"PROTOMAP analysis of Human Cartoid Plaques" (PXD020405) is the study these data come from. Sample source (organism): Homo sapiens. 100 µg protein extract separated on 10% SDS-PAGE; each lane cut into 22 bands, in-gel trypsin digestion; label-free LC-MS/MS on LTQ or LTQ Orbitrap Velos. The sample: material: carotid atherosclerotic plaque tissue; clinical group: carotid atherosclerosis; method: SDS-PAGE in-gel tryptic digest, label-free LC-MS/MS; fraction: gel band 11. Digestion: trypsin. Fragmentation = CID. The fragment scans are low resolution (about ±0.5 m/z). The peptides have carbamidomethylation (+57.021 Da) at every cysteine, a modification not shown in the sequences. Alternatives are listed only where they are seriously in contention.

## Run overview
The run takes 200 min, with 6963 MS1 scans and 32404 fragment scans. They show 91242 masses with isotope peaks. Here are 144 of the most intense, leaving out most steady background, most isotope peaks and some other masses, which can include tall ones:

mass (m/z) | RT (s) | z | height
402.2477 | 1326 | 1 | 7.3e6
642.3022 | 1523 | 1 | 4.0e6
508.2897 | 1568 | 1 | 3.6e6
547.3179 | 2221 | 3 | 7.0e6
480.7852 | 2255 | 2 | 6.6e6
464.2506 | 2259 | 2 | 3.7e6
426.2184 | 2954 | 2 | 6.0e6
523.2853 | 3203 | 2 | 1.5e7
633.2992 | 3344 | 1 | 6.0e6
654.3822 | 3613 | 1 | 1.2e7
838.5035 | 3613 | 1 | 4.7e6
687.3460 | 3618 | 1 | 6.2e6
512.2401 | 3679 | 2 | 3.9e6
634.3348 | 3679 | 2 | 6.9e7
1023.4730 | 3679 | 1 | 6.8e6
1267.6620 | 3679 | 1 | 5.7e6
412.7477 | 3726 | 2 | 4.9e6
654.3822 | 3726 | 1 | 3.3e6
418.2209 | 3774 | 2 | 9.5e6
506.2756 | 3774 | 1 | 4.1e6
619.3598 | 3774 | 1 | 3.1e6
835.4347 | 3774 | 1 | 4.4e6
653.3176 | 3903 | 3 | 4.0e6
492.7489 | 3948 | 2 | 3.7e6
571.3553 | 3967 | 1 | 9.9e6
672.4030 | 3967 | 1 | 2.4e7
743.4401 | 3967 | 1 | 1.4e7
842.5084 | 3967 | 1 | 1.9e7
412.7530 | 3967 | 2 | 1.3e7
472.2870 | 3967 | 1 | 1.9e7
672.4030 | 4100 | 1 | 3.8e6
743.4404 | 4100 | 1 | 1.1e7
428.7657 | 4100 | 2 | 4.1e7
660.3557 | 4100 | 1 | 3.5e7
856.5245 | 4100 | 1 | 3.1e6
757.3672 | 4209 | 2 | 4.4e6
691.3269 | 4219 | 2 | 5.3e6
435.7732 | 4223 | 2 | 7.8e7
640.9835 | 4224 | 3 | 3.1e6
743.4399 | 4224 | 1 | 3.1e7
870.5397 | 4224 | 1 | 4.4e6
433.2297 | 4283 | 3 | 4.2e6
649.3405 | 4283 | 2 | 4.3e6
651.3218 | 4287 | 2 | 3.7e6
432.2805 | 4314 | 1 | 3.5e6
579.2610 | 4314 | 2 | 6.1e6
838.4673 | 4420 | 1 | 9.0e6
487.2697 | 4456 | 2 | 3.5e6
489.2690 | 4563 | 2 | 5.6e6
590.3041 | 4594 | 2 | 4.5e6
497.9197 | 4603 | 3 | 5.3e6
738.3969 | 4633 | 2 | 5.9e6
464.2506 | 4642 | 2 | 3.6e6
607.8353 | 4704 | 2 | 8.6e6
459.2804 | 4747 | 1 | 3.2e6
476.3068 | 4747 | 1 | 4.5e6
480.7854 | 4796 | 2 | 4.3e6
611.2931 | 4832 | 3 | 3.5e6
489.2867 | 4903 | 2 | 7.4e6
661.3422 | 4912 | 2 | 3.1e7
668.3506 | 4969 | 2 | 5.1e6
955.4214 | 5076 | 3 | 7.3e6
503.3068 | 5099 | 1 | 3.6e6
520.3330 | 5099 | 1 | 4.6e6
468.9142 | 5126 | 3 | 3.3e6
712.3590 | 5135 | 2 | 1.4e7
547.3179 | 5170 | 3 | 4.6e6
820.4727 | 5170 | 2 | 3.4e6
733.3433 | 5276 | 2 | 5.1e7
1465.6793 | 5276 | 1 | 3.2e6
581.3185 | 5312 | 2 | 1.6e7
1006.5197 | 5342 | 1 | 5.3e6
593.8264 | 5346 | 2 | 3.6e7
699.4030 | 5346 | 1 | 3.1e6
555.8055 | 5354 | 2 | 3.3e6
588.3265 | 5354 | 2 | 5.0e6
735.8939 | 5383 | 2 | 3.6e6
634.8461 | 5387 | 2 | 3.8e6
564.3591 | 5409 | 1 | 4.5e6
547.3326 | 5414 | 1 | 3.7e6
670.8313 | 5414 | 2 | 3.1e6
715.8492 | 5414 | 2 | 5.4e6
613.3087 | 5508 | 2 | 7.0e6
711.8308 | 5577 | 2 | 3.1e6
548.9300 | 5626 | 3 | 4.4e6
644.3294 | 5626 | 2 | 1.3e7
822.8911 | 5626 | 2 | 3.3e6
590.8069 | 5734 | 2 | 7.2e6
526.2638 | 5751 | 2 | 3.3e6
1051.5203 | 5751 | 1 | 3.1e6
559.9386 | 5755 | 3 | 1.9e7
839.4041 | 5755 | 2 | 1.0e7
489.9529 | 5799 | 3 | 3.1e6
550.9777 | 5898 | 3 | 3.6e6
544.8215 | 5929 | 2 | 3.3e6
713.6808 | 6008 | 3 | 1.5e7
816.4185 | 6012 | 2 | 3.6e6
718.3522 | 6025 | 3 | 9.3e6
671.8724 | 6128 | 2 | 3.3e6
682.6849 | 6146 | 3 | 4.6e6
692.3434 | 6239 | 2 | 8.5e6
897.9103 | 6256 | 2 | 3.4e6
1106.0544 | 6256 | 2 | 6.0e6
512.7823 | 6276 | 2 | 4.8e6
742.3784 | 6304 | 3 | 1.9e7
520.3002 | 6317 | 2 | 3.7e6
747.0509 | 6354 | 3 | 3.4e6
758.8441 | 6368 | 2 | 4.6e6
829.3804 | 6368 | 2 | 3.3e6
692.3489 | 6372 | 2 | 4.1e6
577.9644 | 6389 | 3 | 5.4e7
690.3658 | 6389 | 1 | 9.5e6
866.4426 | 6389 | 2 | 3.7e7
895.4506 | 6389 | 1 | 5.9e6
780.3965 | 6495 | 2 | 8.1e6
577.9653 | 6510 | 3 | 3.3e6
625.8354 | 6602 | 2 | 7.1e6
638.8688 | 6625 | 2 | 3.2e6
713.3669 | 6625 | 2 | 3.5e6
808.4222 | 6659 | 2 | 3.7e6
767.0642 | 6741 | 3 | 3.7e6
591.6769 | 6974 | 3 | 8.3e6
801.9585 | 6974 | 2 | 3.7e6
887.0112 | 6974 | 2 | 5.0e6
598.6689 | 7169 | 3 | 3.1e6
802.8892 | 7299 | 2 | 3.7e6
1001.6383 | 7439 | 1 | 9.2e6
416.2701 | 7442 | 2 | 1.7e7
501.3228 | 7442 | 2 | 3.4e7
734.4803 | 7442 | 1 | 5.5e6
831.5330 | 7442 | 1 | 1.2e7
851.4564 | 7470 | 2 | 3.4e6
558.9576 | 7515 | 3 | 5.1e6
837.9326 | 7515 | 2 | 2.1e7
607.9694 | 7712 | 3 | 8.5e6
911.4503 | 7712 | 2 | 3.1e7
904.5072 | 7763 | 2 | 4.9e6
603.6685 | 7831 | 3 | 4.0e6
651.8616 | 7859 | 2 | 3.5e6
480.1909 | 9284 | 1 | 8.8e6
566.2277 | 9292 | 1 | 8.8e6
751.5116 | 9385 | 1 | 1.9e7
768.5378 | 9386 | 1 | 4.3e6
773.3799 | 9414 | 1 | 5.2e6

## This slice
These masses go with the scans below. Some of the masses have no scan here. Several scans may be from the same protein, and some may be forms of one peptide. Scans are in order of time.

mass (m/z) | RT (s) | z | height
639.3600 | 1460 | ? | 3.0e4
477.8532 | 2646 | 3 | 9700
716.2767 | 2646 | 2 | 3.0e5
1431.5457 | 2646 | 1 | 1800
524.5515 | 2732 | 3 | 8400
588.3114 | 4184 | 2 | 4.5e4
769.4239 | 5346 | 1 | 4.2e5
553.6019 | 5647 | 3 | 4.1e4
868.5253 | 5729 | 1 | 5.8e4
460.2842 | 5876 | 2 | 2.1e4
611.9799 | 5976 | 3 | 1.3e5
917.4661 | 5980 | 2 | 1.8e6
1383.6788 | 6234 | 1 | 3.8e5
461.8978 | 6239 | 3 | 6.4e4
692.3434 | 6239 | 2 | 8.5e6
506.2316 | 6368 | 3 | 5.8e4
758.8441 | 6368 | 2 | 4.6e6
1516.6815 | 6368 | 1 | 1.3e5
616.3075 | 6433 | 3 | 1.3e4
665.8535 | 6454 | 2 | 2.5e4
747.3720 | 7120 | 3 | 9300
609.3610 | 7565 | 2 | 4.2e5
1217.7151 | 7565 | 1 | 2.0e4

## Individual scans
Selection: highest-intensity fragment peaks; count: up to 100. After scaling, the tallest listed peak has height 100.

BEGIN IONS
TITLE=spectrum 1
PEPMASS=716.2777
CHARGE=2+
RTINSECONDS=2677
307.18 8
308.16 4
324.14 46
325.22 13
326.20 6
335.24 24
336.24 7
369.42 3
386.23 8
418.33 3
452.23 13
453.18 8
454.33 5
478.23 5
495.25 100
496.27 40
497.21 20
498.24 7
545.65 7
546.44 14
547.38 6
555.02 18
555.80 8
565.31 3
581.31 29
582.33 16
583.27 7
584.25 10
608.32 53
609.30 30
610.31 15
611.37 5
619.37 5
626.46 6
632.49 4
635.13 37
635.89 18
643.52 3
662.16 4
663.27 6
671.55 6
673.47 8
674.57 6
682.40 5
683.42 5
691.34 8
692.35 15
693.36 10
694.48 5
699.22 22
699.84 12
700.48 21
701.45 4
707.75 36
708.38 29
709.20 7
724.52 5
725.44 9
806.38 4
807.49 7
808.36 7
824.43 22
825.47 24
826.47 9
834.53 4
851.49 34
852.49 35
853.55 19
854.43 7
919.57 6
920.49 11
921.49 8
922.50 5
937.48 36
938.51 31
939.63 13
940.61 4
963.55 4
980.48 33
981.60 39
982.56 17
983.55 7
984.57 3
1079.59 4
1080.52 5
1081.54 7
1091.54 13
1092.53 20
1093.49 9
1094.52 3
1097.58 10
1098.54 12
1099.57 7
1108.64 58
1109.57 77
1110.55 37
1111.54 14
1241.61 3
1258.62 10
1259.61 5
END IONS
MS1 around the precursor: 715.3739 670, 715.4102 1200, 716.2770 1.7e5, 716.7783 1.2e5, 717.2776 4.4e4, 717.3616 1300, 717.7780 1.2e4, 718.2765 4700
Best match: YCQEQDLCCR (99%)
Explained peaks: {"335.24": "y2", "495.25": "y3", "608.32": "y4", "851.49": "y6", "980.48": "y7", "1108.64": "y8", "555.02": "y8^2+", "635.13": "y9^2+", "324.14": "b2", "452.23": "b3", "581.31": "b4", "824.43": "b6", "937.48": "b7", "1097.58": "b8", "478.23": "y3-NH3", "963.55": "y7-NH3", "1091.54": "y8-NH3", "691.34": "b5-H2O", "692.35": "b5-NH3", "806.38": "b6-H2O", "920.49": "b7-NH3", "1080.52": "b8-NH3", "707.75": "parent-H2O^2+", "496.27": "y3 iso1", "921.49": "b7-NH3 iso1"}

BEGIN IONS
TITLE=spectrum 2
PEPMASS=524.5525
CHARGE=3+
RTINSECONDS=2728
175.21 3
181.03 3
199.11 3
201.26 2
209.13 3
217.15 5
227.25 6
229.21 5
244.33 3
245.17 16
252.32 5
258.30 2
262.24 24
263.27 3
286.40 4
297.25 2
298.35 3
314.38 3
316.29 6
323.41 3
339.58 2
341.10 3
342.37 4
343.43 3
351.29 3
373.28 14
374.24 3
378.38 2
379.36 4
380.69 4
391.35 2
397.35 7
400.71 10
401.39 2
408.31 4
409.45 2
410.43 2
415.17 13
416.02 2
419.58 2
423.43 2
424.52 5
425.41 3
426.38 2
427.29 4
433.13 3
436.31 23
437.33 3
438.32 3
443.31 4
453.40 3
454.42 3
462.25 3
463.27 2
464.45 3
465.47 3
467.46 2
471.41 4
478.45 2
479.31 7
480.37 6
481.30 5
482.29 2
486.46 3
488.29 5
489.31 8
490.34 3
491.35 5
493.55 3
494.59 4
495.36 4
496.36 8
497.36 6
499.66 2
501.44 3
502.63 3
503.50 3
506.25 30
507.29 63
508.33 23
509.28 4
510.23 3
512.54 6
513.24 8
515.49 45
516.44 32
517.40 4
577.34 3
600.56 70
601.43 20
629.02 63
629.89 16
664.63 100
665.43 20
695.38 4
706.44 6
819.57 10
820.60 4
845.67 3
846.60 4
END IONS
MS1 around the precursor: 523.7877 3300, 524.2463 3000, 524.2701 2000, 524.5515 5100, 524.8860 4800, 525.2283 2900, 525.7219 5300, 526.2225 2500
Best match: DEAGPAPPCM[Oxidation]MHSR (75%) / DEAGPAPPCMM[Oxidation]HSR (20%)
The site of the modification is ambiguous.
Explained peaks (top candidate): {"175.21": "y1", "262.24": "y2", "600.56": "y10^2+", "400.71": "y10^3+", "629.02": "y11^2+", "664.63": "y12^2+", "245.17": "b2", "373.28": "b4", "507.29": "y8-H2O^2+", "374.24": "b4 iso1"}

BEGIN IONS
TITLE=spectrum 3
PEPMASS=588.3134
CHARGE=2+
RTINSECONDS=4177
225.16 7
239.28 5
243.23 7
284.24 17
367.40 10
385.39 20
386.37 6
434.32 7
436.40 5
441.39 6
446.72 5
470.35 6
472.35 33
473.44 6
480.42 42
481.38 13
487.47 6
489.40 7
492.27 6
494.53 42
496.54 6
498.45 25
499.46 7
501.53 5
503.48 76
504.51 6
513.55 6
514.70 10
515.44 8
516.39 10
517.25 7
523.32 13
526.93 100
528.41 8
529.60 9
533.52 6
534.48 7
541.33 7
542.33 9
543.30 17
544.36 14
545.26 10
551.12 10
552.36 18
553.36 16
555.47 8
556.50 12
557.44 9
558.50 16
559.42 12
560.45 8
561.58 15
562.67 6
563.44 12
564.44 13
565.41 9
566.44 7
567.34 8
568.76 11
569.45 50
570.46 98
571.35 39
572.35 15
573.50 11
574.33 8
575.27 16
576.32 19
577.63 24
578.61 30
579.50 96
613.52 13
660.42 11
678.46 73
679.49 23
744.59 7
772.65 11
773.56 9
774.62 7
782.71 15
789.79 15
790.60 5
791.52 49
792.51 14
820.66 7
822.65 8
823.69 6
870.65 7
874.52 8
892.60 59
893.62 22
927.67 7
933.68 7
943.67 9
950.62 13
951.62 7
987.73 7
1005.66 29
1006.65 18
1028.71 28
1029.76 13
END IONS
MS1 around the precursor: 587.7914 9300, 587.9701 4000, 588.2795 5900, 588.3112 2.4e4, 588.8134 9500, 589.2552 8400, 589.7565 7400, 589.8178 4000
Best match: AVLTIDEKGTE (99%)
Explained peaks: {"434.32": "y4", "563.44": "y5", "678.46": "y6", "791.52": "y7", "892.60": "y8", "1005.66": "y9", "503.48": "y9^2+", "284.24": "b3", "385.39": "b4", "498.45": "b5", "613.52": "b6", "870.65": "b8", "927.67": "b9", "1028.71": "b10", "660.42": "y6-H2O", "874.52": "y8-H2O", "987.73": "y9-H2O", "367.40": "b4-H2O", "480.42": "b5-H2O", "579.50": "parent-H2O^2+", "386.37": "b4 iso1", "481.38": "b5-H2O iso1", "499.46": "b5 iso1", "679.49": "y6 iso1", "792.51": "y7 iso1", "893.62": "y8 iso1", "1006.65": "y9 iso1", "1029.76": "b10 iso1"}

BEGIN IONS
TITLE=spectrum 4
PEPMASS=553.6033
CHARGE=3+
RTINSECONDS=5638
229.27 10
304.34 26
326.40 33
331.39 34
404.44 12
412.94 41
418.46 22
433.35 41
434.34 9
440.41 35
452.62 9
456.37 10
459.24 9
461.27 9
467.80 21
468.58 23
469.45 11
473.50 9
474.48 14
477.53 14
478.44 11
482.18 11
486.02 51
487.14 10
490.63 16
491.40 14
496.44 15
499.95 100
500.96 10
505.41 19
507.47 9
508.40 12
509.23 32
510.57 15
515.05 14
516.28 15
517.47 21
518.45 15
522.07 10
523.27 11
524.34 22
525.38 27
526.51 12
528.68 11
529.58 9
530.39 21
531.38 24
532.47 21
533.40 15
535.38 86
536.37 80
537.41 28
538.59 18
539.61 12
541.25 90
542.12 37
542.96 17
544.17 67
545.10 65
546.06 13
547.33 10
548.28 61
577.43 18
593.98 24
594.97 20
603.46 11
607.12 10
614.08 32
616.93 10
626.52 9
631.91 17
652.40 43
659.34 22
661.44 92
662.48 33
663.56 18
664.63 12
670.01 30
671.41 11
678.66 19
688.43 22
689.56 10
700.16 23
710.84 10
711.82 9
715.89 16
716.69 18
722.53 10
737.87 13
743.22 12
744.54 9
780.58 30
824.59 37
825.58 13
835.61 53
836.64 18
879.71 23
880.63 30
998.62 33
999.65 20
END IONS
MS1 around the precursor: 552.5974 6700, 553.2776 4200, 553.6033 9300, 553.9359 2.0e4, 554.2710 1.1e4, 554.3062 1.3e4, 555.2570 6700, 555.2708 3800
Best match: KTSLED[Methyl]FYLDEER (30%) / K[Methyl]TSLEDFYLDEER (30%) / KTSLE[Methyl]DFYLDEER (25%)
The site of the modification is ambiguous.
Explained peaks (top candidate): {"304.34": "y2", "433.35": "y3", "548.28": "y4", "661.44": "y5", "331.39": "y5^2+", "824.59": "y6", "412.94": "y6^2+", "688.43": "b6", "835.61": "b7", "418.46": "b7^2+", "998.62": "b8", "499.95": "b8^2+", "614.08": "b10^2+", "678.66": "b11^2+", "743.22": "b12^2+", "530.39": "y4-H2O", "434.34": "y3 iso1", "662.48": "y5 iso1", "689.56": "b6 iso1", "825.58": "y6 iso1", "836.64": "b7 iso1", "999.65": "b8 iso1"}

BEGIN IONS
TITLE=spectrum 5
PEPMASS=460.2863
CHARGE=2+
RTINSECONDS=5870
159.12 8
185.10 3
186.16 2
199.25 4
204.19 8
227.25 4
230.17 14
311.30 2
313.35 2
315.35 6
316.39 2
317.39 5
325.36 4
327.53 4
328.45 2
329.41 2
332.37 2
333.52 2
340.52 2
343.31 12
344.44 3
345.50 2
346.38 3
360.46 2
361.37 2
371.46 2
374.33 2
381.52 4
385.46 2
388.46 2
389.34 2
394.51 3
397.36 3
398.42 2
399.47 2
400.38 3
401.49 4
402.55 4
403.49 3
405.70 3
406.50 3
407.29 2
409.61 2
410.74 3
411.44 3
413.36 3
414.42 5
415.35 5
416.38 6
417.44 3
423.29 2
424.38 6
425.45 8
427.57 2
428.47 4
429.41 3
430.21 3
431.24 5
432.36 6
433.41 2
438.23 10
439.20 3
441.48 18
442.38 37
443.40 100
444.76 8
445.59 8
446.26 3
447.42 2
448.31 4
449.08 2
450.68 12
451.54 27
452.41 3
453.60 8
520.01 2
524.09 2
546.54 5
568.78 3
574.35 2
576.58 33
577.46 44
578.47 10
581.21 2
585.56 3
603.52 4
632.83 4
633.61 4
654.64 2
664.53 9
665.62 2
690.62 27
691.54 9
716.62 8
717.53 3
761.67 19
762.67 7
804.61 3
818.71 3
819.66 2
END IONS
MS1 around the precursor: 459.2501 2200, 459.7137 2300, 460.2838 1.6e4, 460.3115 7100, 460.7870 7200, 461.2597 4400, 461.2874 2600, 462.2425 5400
Best match: TGALLFIGK (98%)
Explained peaks: {"204.19": "y2", "317.39": "y3", "577.46": "y5", "690.62": "y6", "761.67": "y7", "159.12": "b2", "230.17": "b3", "343.31": "b4", "603.52": "b6", "716.62": "b7", "325.36": "b4-H2O", "451.54": "parent-H2O^2+", "578.47": "y5 iso1", "691.54": "y6 iso1", "717.53": "b7 iso1", "762.67": "y7 iso1"}

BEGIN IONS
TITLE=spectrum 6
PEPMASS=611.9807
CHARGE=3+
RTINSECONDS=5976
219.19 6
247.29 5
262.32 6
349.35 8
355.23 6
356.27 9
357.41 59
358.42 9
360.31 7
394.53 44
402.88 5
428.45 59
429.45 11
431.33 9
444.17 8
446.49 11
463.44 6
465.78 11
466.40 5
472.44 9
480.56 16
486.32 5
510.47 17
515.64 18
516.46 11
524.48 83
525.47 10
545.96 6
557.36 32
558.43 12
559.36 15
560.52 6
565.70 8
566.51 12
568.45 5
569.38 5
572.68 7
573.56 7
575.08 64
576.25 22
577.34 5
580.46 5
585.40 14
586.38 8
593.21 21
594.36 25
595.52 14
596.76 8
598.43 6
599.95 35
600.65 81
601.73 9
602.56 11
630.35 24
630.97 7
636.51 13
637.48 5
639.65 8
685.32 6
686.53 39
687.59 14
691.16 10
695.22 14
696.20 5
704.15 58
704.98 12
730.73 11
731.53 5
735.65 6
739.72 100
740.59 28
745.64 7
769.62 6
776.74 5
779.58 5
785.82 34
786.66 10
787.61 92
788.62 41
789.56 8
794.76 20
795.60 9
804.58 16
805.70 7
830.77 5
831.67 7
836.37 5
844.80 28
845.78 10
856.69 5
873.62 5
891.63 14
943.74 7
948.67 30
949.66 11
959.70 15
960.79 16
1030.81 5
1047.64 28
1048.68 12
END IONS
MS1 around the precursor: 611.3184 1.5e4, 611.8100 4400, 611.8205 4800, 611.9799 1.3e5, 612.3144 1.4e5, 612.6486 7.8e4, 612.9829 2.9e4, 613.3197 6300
Best match: VFSNGADLSGVTEEAPLK (99%)
Explained peaks: {"357.41": "y3", "428.45": "y4", "557.36": "y5", "686.53": "y6", "787.61": "y7", "394.53": "y7^2+", "943.74": "y9", "472.44": "y9^2+", "1030.81": "y10", "572.68": "y11^2+", "794.76": "y16^2+", "247.29": "b2", "804.58": "b8", "891.63": "b9", "446.49": "b9^2+", "948.67": "b10", "1047.64": "b11", "524.48": "b11^2+", "575.08": "b12^2+", "704.15": "b14^2+", "739.72": "b15^2+", "844.80": "b17^2+", "769.62": "y7-H2O", "431.33": "b4-NH3", "559.36": "b6-NH3", "730.73": "b15-H2O^2+", "219.19": "a2", "358.42": "y3 iso1", "429.45": "y4 iso1", "560.52": "b6-NH3 iso1", "687.59": "y6 iso1", "788.62": "y7 iso1", "805.70": "b8 iso1", "949.66": "b10 iso1", "1048.68": "b11 iso1"}

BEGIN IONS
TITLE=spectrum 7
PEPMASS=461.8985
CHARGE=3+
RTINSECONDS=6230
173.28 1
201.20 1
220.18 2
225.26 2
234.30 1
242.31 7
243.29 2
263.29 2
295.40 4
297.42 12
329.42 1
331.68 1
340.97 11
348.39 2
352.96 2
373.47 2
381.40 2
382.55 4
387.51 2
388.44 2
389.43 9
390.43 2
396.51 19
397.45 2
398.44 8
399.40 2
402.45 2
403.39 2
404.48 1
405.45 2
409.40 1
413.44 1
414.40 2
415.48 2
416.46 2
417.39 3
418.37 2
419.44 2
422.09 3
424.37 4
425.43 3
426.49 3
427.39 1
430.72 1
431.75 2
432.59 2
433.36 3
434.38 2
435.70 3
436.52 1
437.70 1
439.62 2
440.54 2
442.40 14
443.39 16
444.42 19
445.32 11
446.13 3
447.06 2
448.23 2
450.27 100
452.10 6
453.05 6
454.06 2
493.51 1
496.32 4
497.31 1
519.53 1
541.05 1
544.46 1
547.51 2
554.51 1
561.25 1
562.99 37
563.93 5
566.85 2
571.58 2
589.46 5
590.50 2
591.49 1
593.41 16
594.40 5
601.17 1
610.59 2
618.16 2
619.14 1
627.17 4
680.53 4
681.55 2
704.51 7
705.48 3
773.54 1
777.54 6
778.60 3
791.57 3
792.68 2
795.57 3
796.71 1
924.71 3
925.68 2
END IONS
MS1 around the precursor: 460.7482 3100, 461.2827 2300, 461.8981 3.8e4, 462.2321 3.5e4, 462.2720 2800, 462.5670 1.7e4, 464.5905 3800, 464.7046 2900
Best match: LQSLFDSPDFSK (99%)
Explained peaks: {"496.32": "y4", "593.41": "y5", "297.42": "y5^2+", "680.53": "y6", "340.97": "y6^2+", "795.57": "y7", "398.44": "y7^2+", "242.31": "b2", "442.40": "b4", "589.46": "b5", "704.51": "b6", "791.57": "b7", "396.51": "b7^2+", "389.43": "y7-H2O^2+", "562.99": "y10-H2O^2+", "424.37": "b4-H2O", "497.31": "y4 iso1", "590.50": "b5 iso1", "594.40": "y5 iso1", "681.55": "y6 iso1", "705.48": "b6 iso1", "792.68": "b7 iso1", "796.71": "y7 iso1"}

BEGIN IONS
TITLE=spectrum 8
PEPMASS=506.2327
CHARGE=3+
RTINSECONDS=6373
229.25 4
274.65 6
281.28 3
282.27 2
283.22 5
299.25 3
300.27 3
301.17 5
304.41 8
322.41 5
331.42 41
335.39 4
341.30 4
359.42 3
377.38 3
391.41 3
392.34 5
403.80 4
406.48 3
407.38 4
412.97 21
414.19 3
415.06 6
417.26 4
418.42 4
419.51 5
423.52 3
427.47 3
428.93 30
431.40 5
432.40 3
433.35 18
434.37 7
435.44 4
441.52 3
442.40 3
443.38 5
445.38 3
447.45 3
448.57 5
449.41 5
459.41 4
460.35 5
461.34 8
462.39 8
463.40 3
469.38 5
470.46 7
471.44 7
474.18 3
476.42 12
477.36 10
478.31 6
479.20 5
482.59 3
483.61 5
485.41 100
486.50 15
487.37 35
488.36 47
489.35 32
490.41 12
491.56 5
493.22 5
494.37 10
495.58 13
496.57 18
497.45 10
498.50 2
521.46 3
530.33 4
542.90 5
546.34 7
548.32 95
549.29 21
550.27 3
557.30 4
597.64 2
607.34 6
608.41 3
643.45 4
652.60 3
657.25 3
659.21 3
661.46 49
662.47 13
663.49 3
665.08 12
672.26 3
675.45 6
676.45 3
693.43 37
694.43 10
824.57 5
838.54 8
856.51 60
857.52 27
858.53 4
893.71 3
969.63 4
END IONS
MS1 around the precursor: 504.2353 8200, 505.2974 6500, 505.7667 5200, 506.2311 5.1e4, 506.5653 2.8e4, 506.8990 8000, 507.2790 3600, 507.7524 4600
Best match: TSLEDFYLDEER (99%)
Explained peaks: {"433.35": "y3", "548.32": "y4", "661.46": "y5", "331.42": "y5^2+", "824.57": "y6", "412.97": "y6^2+", "665.08": "y10^2+", "431.40": "b4", "546.34": "b5", "693.43": "b6", "856.51": "b7", "428.93": "b7^2+", "969.63": "b8", "485.41": "b8^2+", "530.33": "y4-H2O", "643.45": "y5-H2O", "476.42": "b8-H2O^2+", "434.37": "y3 iso1", "549.29": "y4 iso1", "662.47": "y5 iso1", "694.43": "b6 iso1", "857.52": "b7 iso1"}

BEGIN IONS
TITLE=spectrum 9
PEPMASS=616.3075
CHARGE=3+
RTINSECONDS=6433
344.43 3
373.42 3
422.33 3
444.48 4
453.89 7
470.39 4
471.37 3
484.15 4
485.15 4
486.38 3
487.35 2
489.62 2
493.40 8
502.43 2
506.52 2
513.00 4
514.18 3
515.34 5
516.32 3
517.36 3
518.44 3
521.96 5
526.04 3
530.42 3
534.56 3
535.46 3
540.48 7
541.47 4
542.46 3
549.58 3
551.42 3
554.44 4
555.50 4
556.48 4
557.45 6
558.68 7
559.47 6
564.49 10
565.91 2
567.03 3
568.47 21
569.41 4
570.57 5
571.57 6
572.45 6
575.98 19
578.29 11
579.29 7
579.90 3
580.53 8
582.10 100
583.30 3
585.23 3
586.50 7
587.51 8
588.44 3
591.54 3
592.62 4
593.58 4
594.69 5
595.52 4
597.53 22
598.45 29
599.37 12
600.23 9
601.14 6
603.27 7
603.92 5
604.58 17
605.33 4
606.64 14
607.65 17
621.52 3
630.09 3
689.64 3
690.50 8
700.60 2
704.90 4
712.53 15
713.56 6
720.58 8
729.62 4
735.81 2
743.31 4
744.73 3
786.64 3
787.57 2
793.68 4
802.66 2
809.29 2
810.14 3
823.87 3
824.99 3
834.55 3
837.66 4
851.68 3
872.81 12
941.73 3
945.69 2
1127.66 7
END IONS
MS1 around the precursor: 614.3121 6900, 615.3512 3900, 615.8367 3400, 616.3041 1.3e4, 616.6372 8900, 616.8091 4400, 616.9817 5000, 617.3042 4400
Best match: LDLQEINN[Deamidated]WVQAQM[Oxidation]K (50%) / LDLQEIN[Deamidated]NWVQAQM[Oxidation]K (45%)
The site of the modification is ambiguous.
Explained peaks (top candidate): {"422.33": "y3", "493.40": "y4", "720.58": "y6", "568.47": "y9^2+", "470.39": "b4", "712.53": "b6", "1127.66": "b9", "564.49": "b9^2+"}

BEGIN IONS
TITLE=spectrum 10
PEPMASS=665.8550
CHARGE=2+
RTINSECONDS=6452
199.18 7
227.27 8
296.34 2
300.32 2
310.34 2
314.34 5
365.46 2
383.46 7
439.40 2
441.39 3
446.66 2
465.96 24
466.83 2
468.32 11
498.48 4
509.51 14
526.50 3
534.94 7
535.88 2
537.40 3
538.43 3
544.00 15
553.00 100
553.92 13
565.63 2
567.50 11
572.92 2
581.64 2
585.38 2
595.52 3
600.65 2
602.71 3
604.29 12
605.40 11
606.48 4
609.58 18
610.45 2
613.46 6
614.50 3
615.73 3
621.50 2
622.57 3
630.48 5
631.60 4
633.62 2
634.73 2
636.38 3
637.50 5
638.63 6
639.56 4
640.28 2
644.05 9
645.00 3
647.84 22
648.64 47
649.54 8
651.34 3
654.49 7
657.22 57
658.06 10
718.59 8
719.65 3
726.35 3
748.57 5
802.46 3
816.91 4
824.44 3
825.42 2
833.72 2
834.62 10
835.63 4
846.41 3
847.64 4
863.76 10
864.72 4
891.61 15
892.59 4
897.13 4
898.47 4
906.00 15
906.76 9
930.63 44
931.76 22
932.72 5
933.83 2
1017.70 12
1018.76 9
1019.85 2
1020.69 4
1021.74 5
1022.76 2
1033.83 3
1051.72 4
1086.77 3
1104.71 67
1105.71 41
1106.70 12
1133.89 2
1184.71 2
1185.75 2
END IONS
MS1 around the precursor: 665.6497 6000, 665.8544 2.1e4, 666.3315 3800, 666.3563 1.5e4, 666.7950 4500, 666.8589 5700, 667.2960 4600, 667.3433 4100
Best match: LISSPDIHGTYK (99%)
Explained peaks: {"310.34": "y2", "468.32": "y4", "718.59": "y6", "930.63": "y8", "465.96": "y8^2+", "1017.70": "y9", "509.51": "y9^2+", "1104.71": "y10", "553.00": "y10^2+", "609.58": "y11^2+", "227.27": "b2", "314.34": "b3", "498.48": "b5", "613.46": "b6", "863.76": "b8", "1021.74": "b10", "1184.71": "b11", "1086.77": "y10-H2O", "544.00": "y10-H2O^2+", "296.34": "b3-H2O", "383.46": "b4-H2O", "595.52": "b6-H2O", "657.22": "parent-H2O^2+", "719.65": "y6 iso1", "864.72": "b8 iso1", "931.76": "y8 iso1", "1018.76": "y9 iso1", "1022.76": "b10 iso1", "1105.71": "y10 iso1", "1185.75": "b11 iso1"}

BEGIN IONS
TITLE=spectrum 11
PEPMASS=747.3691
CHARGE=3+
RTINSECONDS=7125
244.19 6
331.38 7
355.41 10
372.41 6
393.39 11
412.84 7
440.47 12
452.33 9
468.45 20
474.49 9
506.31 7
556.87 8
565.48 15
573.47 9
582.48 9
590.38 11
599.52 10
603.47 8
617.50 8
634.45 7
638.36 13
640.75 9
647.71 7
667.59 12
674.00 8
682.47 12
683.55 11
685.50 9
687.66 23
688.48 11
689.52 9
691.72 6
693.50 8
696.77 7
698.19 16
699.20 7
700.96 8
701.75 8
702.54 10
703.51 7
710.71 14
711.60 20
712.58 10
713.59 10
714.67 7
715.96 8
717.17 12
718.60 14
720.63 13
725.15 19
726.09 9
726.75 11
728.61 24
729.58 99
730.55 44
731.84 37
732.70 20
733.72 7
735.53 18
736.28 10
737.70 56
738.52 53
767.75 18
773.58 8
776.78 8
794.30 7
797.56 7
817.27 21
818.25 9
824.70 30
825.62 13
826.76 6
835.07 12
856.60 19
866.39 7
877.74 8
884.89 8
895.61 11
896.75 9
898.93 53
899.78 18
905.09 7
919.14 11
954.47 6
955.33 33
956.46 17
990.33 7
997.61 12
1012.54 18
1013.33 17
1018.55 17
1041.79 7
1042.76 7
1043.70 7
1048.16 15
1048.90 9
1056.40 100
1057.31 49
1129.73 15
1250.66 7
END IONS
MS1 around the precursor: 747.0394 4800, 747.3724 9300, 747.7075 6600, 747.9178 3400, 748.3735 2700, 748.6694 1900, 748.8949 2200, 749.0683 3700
Best match: KSDIYVCMISFAHNVAAQGK picked at isotope +1 (70%) / KSDIYVCMISFAHN[Deamidated]VAAQGK (15%)
The extra dalton could be deamidation or an isotope peak.
Explained peaks (top candidate): {"573.47": "y6", "412.84": "y8^2+", "895.61": "y9", "1129.73": "y11", "565.48": "y11^2+", "817.27": "y15^2+", "898.93": "y16^2+", "955.33": "y17^2+", "1012.54": "y18^2+", "1056.40": "y19^2+", "866.39": "b7", "997.61": "b8", "776.78": "b13^2+", "919.14": "b16^2+", "954.47": "b17^2+", "1018.55": "b18^2+", "590.38": "b5-NH3 or b10-H2O^2+", "599.52": "b10^2+ or y16^3+", "687.66": "y13^2+ or y7", "767.75": "y14^2+ or b13-H2O^2+", "824.70": "y8 or b14-H2O^2+"}

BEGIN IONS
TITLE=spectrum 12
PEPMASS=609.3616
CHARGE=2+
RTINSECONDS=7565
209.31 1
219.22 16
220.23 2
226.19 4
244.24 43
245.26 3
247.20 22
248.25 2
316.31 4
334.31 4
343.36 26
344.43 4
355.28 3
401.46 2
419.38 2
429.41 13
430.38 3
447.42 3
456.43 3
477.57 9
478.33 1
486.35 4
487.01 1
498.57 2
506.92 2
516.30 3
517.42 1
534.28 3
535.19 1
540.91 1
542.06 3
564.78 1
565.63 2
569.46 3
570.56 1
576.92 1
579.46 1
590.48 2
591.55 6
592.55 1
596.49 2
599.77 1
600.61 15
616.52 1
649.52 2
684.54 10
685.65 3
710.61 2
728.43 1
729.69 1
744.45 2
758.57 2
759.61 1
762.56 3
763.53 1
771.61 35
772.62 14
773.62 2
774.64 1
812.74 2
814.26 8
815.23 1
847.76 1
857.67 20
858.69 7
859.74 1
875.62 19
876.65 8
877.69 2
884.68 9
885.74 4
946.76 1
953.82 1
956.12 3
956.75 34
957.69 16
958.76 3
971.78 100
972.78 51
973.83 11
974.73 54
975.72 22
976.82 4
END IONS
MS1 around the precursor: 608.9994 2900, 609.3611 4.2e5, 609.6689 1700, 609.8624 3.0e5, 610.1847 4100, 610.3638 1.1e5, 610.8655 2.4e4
Best match: FVSISDLLVPK (99%)
Explained peaks: {"244.24": "y2", "343.36": "y3", "456.43": "y4", "569.46": "y5", "684.54": "y6", "771.61": "y7", "884.68": "y8", "971.78": "y9", "247.20": "b2", "334.31": "b3", "447.42": "b4", "534.28": "b5", "762.56": "b7", "875.62": "b8", "974.73": "b9", "226.19": "y2-H2O", "477.57": "y9-H2O^2+", "316.31": "b3-H2O", "429.41": "b4-H2O", "857.67": "b8-H2O", "956.75": "b9-H2O", "219.22": "a2", "419.38": "a4", "600.61": "parent-H2O^2+", "535.19": "b5 iso1", "685.65": "y6 iso1", "763.53": "b7 iso1", "772.62": "y7 iso1", "858.69": "b8-H2O iso1", "876.65": "b8 iso1", "885.74": "y8 iso1", "957.69": "b9-H2O iso1", "972.78": "y9 iso1", "975.72": "b9 iso1"}

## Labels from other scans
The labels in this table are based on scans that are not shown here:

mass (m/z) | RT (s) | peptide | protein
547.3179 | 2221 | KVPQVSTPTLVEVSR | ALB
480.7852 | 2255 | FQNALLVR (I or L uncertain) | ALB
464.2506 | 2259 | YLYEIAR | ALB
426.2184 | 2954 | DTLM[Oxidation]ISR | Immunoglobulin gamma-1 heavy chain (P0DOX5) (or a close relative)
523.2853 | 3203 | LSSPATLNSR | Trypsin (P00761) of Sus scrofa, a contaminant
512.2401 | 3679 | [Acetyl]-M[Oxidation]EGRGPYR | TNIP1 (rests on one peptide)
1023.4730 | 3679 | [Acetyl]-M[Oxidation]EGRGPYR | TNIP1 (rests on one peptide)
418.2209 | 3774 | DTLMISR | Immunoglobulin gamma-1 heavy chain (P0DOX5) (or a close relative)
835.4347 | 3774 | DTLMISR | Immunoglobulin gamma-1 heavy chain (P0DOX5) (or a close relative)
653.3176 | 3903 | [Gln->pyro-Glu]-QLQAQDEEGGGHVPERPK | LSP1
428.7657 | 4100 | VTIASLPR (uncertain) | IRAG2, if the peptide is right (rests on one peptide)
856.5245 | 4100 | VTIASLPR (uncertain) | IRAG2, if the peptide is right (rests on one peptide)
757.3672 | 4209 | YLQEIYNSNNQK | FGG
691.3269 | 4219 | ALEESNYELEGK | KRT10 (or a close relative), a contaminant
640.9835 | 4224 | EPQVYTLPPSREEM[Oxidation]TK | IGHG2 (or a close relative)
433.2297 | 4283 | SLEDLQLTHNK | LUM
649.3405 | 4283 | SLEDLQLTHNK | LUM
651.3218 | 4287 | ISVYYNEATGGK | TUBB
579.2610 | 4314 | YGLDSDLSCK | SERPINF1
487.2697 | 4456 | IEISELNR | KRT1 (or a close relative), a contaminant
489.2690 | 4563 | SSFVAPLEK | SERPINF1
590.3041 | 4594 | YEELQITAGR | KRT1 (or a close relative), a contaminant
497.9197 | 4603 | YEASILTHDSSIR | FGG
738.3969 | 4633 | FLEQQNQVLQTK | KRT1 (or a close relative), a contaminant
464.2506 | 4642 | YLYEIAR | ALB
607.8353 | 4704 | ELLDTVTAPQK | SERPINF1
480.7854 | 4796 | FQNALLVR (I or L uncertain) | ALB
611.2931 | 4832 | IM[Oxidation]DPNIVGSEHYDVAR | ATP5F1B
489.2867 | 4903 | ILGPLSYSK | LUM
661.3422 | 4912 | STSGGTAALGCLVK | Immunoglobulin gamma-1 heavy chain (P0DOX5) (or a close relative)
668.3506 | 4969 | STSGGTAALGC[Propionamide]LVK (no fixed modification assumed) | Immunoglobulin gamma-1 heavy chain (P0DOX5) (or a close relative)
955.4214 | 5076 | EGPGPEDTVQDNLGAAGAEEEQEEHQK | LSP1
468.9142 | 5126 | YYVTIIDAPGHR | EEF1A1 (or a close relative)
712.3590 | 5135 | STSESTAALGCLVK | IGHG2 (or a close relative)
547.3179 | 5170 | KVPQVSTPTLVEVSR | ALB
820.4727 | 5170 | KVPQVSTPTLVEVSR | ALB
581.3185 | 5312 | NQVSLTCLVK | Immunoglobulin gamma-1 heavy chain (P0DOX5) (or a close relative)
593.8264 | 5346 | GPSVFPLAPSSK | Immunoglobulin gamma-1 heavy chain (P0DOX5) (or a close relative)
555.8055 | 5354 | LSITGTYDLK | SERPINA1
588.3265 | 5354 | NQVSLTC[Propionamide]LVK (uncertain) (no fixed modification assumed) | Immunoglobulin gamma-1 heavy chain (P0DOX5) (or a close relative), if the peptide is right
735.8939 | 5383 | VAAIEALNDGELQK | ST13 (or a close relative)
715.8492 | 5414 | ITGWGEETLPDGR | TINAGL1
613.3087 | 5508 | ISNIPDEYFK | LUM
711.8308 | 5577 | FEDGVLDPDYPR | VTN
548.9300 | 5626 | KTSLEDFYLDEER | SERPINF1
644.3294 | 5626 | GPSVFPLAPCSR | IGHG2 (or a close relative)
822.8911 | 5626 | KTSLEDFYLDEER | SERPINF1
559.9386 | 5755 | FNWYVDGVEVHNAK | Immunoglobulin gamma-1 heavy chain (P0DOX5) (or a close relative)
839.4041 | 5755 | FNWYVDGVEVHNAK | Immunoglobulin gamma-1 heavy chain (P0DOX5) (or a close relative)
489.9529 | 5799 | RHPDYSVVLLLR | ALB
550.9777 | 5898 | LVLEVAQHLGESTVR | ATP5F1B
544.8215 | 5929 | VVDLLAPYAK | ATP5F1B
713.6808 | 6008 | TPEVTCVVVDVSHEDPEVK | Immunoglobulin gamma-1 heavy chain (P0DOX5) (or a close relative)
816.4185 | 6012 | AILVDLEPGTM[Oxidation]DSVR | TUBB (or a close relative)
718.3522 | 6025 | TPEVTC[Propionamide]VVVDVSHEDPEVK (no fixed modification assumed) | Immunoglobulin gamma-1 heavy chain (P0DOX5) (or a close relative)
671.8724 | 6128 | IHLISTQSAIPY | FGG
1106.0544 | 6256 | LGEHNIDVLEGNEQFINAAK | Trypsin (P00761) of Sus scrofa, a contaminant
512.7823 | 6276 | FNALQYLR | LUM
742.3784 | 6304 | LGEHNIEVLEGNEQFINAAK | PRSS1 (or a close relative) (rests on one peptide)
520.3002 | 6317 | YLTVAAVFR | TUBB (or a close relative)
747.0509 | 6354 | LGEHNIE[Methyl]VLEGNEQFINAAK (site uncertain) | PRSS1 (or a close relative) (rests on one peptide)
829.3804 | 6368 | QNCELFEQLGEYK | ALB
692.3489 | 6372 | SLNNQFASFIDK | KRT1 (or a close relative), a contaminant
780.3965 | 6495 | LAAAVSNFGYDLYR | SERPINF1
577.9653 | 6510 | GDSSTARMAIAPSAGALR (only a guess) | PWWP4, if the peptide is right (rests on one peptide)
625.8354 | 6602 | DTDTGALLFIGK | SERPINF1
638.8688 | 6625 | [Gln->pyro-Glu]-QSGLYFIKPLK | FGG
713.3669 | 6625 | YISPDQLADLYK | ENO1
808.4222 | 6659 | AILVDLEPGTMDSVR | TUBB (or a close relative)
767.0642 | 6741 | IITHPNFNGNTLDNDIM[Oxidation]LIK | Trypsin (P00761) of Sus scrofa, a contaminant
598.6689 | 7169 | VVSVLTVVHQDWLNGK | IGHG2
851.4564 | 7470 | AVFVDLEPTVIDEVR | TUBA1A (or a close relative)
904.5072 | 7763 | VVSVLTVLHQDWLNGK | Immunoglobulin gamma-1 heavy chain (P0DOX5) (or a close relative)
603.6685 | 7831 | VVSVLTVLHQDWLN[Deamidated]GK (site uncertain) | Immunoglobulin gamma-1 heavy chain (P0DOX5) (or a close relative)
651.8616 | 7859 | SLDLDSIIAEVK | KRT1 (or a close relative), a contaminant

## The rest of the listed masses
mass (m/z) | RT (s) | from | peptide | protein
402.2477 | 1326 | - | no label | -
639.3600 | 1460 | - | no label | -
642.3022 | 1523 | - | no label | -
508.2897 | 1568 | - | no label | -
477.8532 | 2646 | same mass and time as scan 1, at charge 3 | YCQEQDLCCR | TINAGL1
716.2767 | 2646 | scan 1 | YCQEQDLCCR | TINAGL1
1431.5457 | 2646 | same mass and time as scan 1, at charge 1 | YCQEQDLCCR | TINAGL1
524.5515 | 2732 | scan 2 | DEAGPAPPCM[Oxidation]MHSR (site uncertain) | TINAGL1
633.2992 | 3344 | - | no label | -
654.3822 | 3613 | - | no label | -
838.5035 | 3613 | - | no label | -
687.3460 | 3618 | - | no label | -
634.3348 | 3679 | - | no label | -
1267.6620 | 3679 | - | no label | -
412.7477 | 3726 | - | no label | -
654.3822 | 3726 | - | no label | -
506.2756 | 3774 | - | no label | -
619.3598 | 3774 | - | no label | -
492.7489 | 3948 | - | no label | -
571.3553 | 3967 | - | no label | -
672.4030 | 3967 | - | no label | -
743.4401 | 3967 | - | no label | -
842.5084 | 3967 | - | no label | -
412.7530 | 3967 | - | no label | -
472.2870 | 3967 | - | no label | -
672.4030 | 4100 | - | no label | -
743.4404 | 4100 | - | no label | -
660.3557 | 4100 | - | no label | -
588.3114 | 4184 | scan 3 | AVLTIDEKGTE | SERPINA1 (or a close relative)
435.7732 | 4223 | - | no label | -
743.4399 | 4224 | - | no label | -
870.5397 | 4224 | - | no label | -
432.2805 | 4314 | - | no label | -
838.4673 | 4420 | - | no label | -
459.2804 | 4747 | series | likely a PEG-type polymer or detergent, one of a series with steps of C2H4O | -
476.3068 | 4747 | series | likely a PEG-type polymer or detergent, one of a series with steps of C2H4O | -
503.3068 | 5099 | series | likely a PEG-type polymer or detergent, one of a series with steps of C2H4O | -
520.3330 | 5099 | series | likely a PEG-type polymer or detergent, one of a series with steps of C2H4O | -
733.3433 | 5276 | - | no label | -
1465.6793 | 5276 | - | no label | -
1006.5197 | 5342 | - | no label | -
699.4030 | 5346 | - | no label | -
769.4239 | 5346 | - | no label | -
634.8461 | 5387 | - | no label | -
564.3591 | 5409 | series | likely a PEG-type polymer or detergent, one of a series with steps of C2H4O | -
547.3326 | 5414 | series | likely a PEG-type polymer or detergent, one of a series with steps of C2H4O | -
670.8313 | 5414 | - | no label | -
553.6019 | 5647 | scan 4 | KTSLED[Methyl]FYLDEER (site uncertain) | SERPINF1
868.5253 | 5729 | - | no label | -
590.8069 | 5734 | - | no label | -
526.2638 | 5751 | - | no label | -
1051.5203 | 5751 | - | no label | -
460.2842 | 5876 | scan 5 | TGALLFIGK | SERPINF1
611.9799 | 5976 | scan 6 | VFSNGADLSGVTEEAPLK | SERPINA1
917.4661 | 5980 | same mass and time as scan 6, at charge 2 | VFSNGADLSGVTEEAPLK | SERPINA1
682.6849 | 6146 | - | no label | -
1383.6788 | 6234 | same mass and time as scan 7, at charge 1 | LQSLFDSPDFSK | SERPINF1
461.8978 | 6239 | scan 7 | LQSLFDSPDFSK | SERPINF1
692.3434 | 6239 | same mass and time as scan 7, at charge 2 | LQSLFDSPDFSK | SERPINF1
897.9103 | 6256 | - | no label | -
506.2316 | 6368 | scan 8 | TSLEDFYLDEER | SERPINF1
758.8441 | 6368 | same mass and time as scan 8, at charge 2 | TSLEDFYLDEER | SERPINF1
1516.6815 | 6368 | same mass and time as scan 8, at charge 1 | TSLEDFYLDEER | SERPINF1
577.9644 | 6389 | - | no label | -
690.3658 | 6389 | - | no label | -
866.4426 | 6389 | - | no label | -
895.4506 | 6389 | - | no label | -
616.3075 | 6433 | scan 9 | LDLQEINN[Deamidated]WVQAQM[Oxidation]K (site uncertain) | SERPINF1
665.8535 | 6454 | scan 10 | LISSPDIHGTYK | SERPINF1
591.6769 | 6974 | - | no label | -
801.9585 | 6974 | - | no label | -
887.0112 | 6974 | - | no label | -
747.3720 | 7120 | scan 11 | KSDIYVCMISFAHNVAAQGK picked at isotope +1 (uncertain) | GDI2, if the peptide is right
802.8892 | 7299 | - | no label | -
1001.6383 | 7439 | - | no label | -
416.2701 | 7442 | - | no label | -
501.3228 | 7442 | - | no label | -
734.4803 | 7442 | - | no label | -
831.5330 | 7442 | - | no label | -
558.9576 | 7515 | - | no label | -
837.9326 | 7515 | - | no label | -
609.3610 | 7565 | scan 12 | FVSISDLLVPK | GDI2
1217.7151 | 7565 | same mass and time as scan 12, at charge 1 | FVSISDLLVPK | GDI2
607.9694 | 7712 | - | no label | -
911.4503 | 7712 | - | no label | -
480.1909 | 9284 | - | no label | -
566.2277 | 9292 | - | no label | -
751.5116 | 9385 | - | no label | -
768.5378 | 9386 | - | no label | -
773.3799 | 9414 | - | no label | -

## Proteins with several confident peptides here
- Scans 1 and 2: 2 peptides of Tubulointerstitial nephritis antigen-like (TINAGL1, Q9GZM7). These scans cover residues 47-56 and 301-314 of its 467 residues.
- Scans 3 and 6: 2 peptides of Alpha-1-antitrypsin (SERPINA1, P01009). These scans cover residues 335-352 and 360-370 of its 418 residues. 1 of the peptides could also come from a close relative.
- Scans 4, 5, 7, 8, 9 and 10: 6 peptides of Pigment epithelium-derived factor (SERPINF1, P36955). These scans cover residues 112-123, 175-189, 225-237, 334-345 and 403-411 of its 418 residues.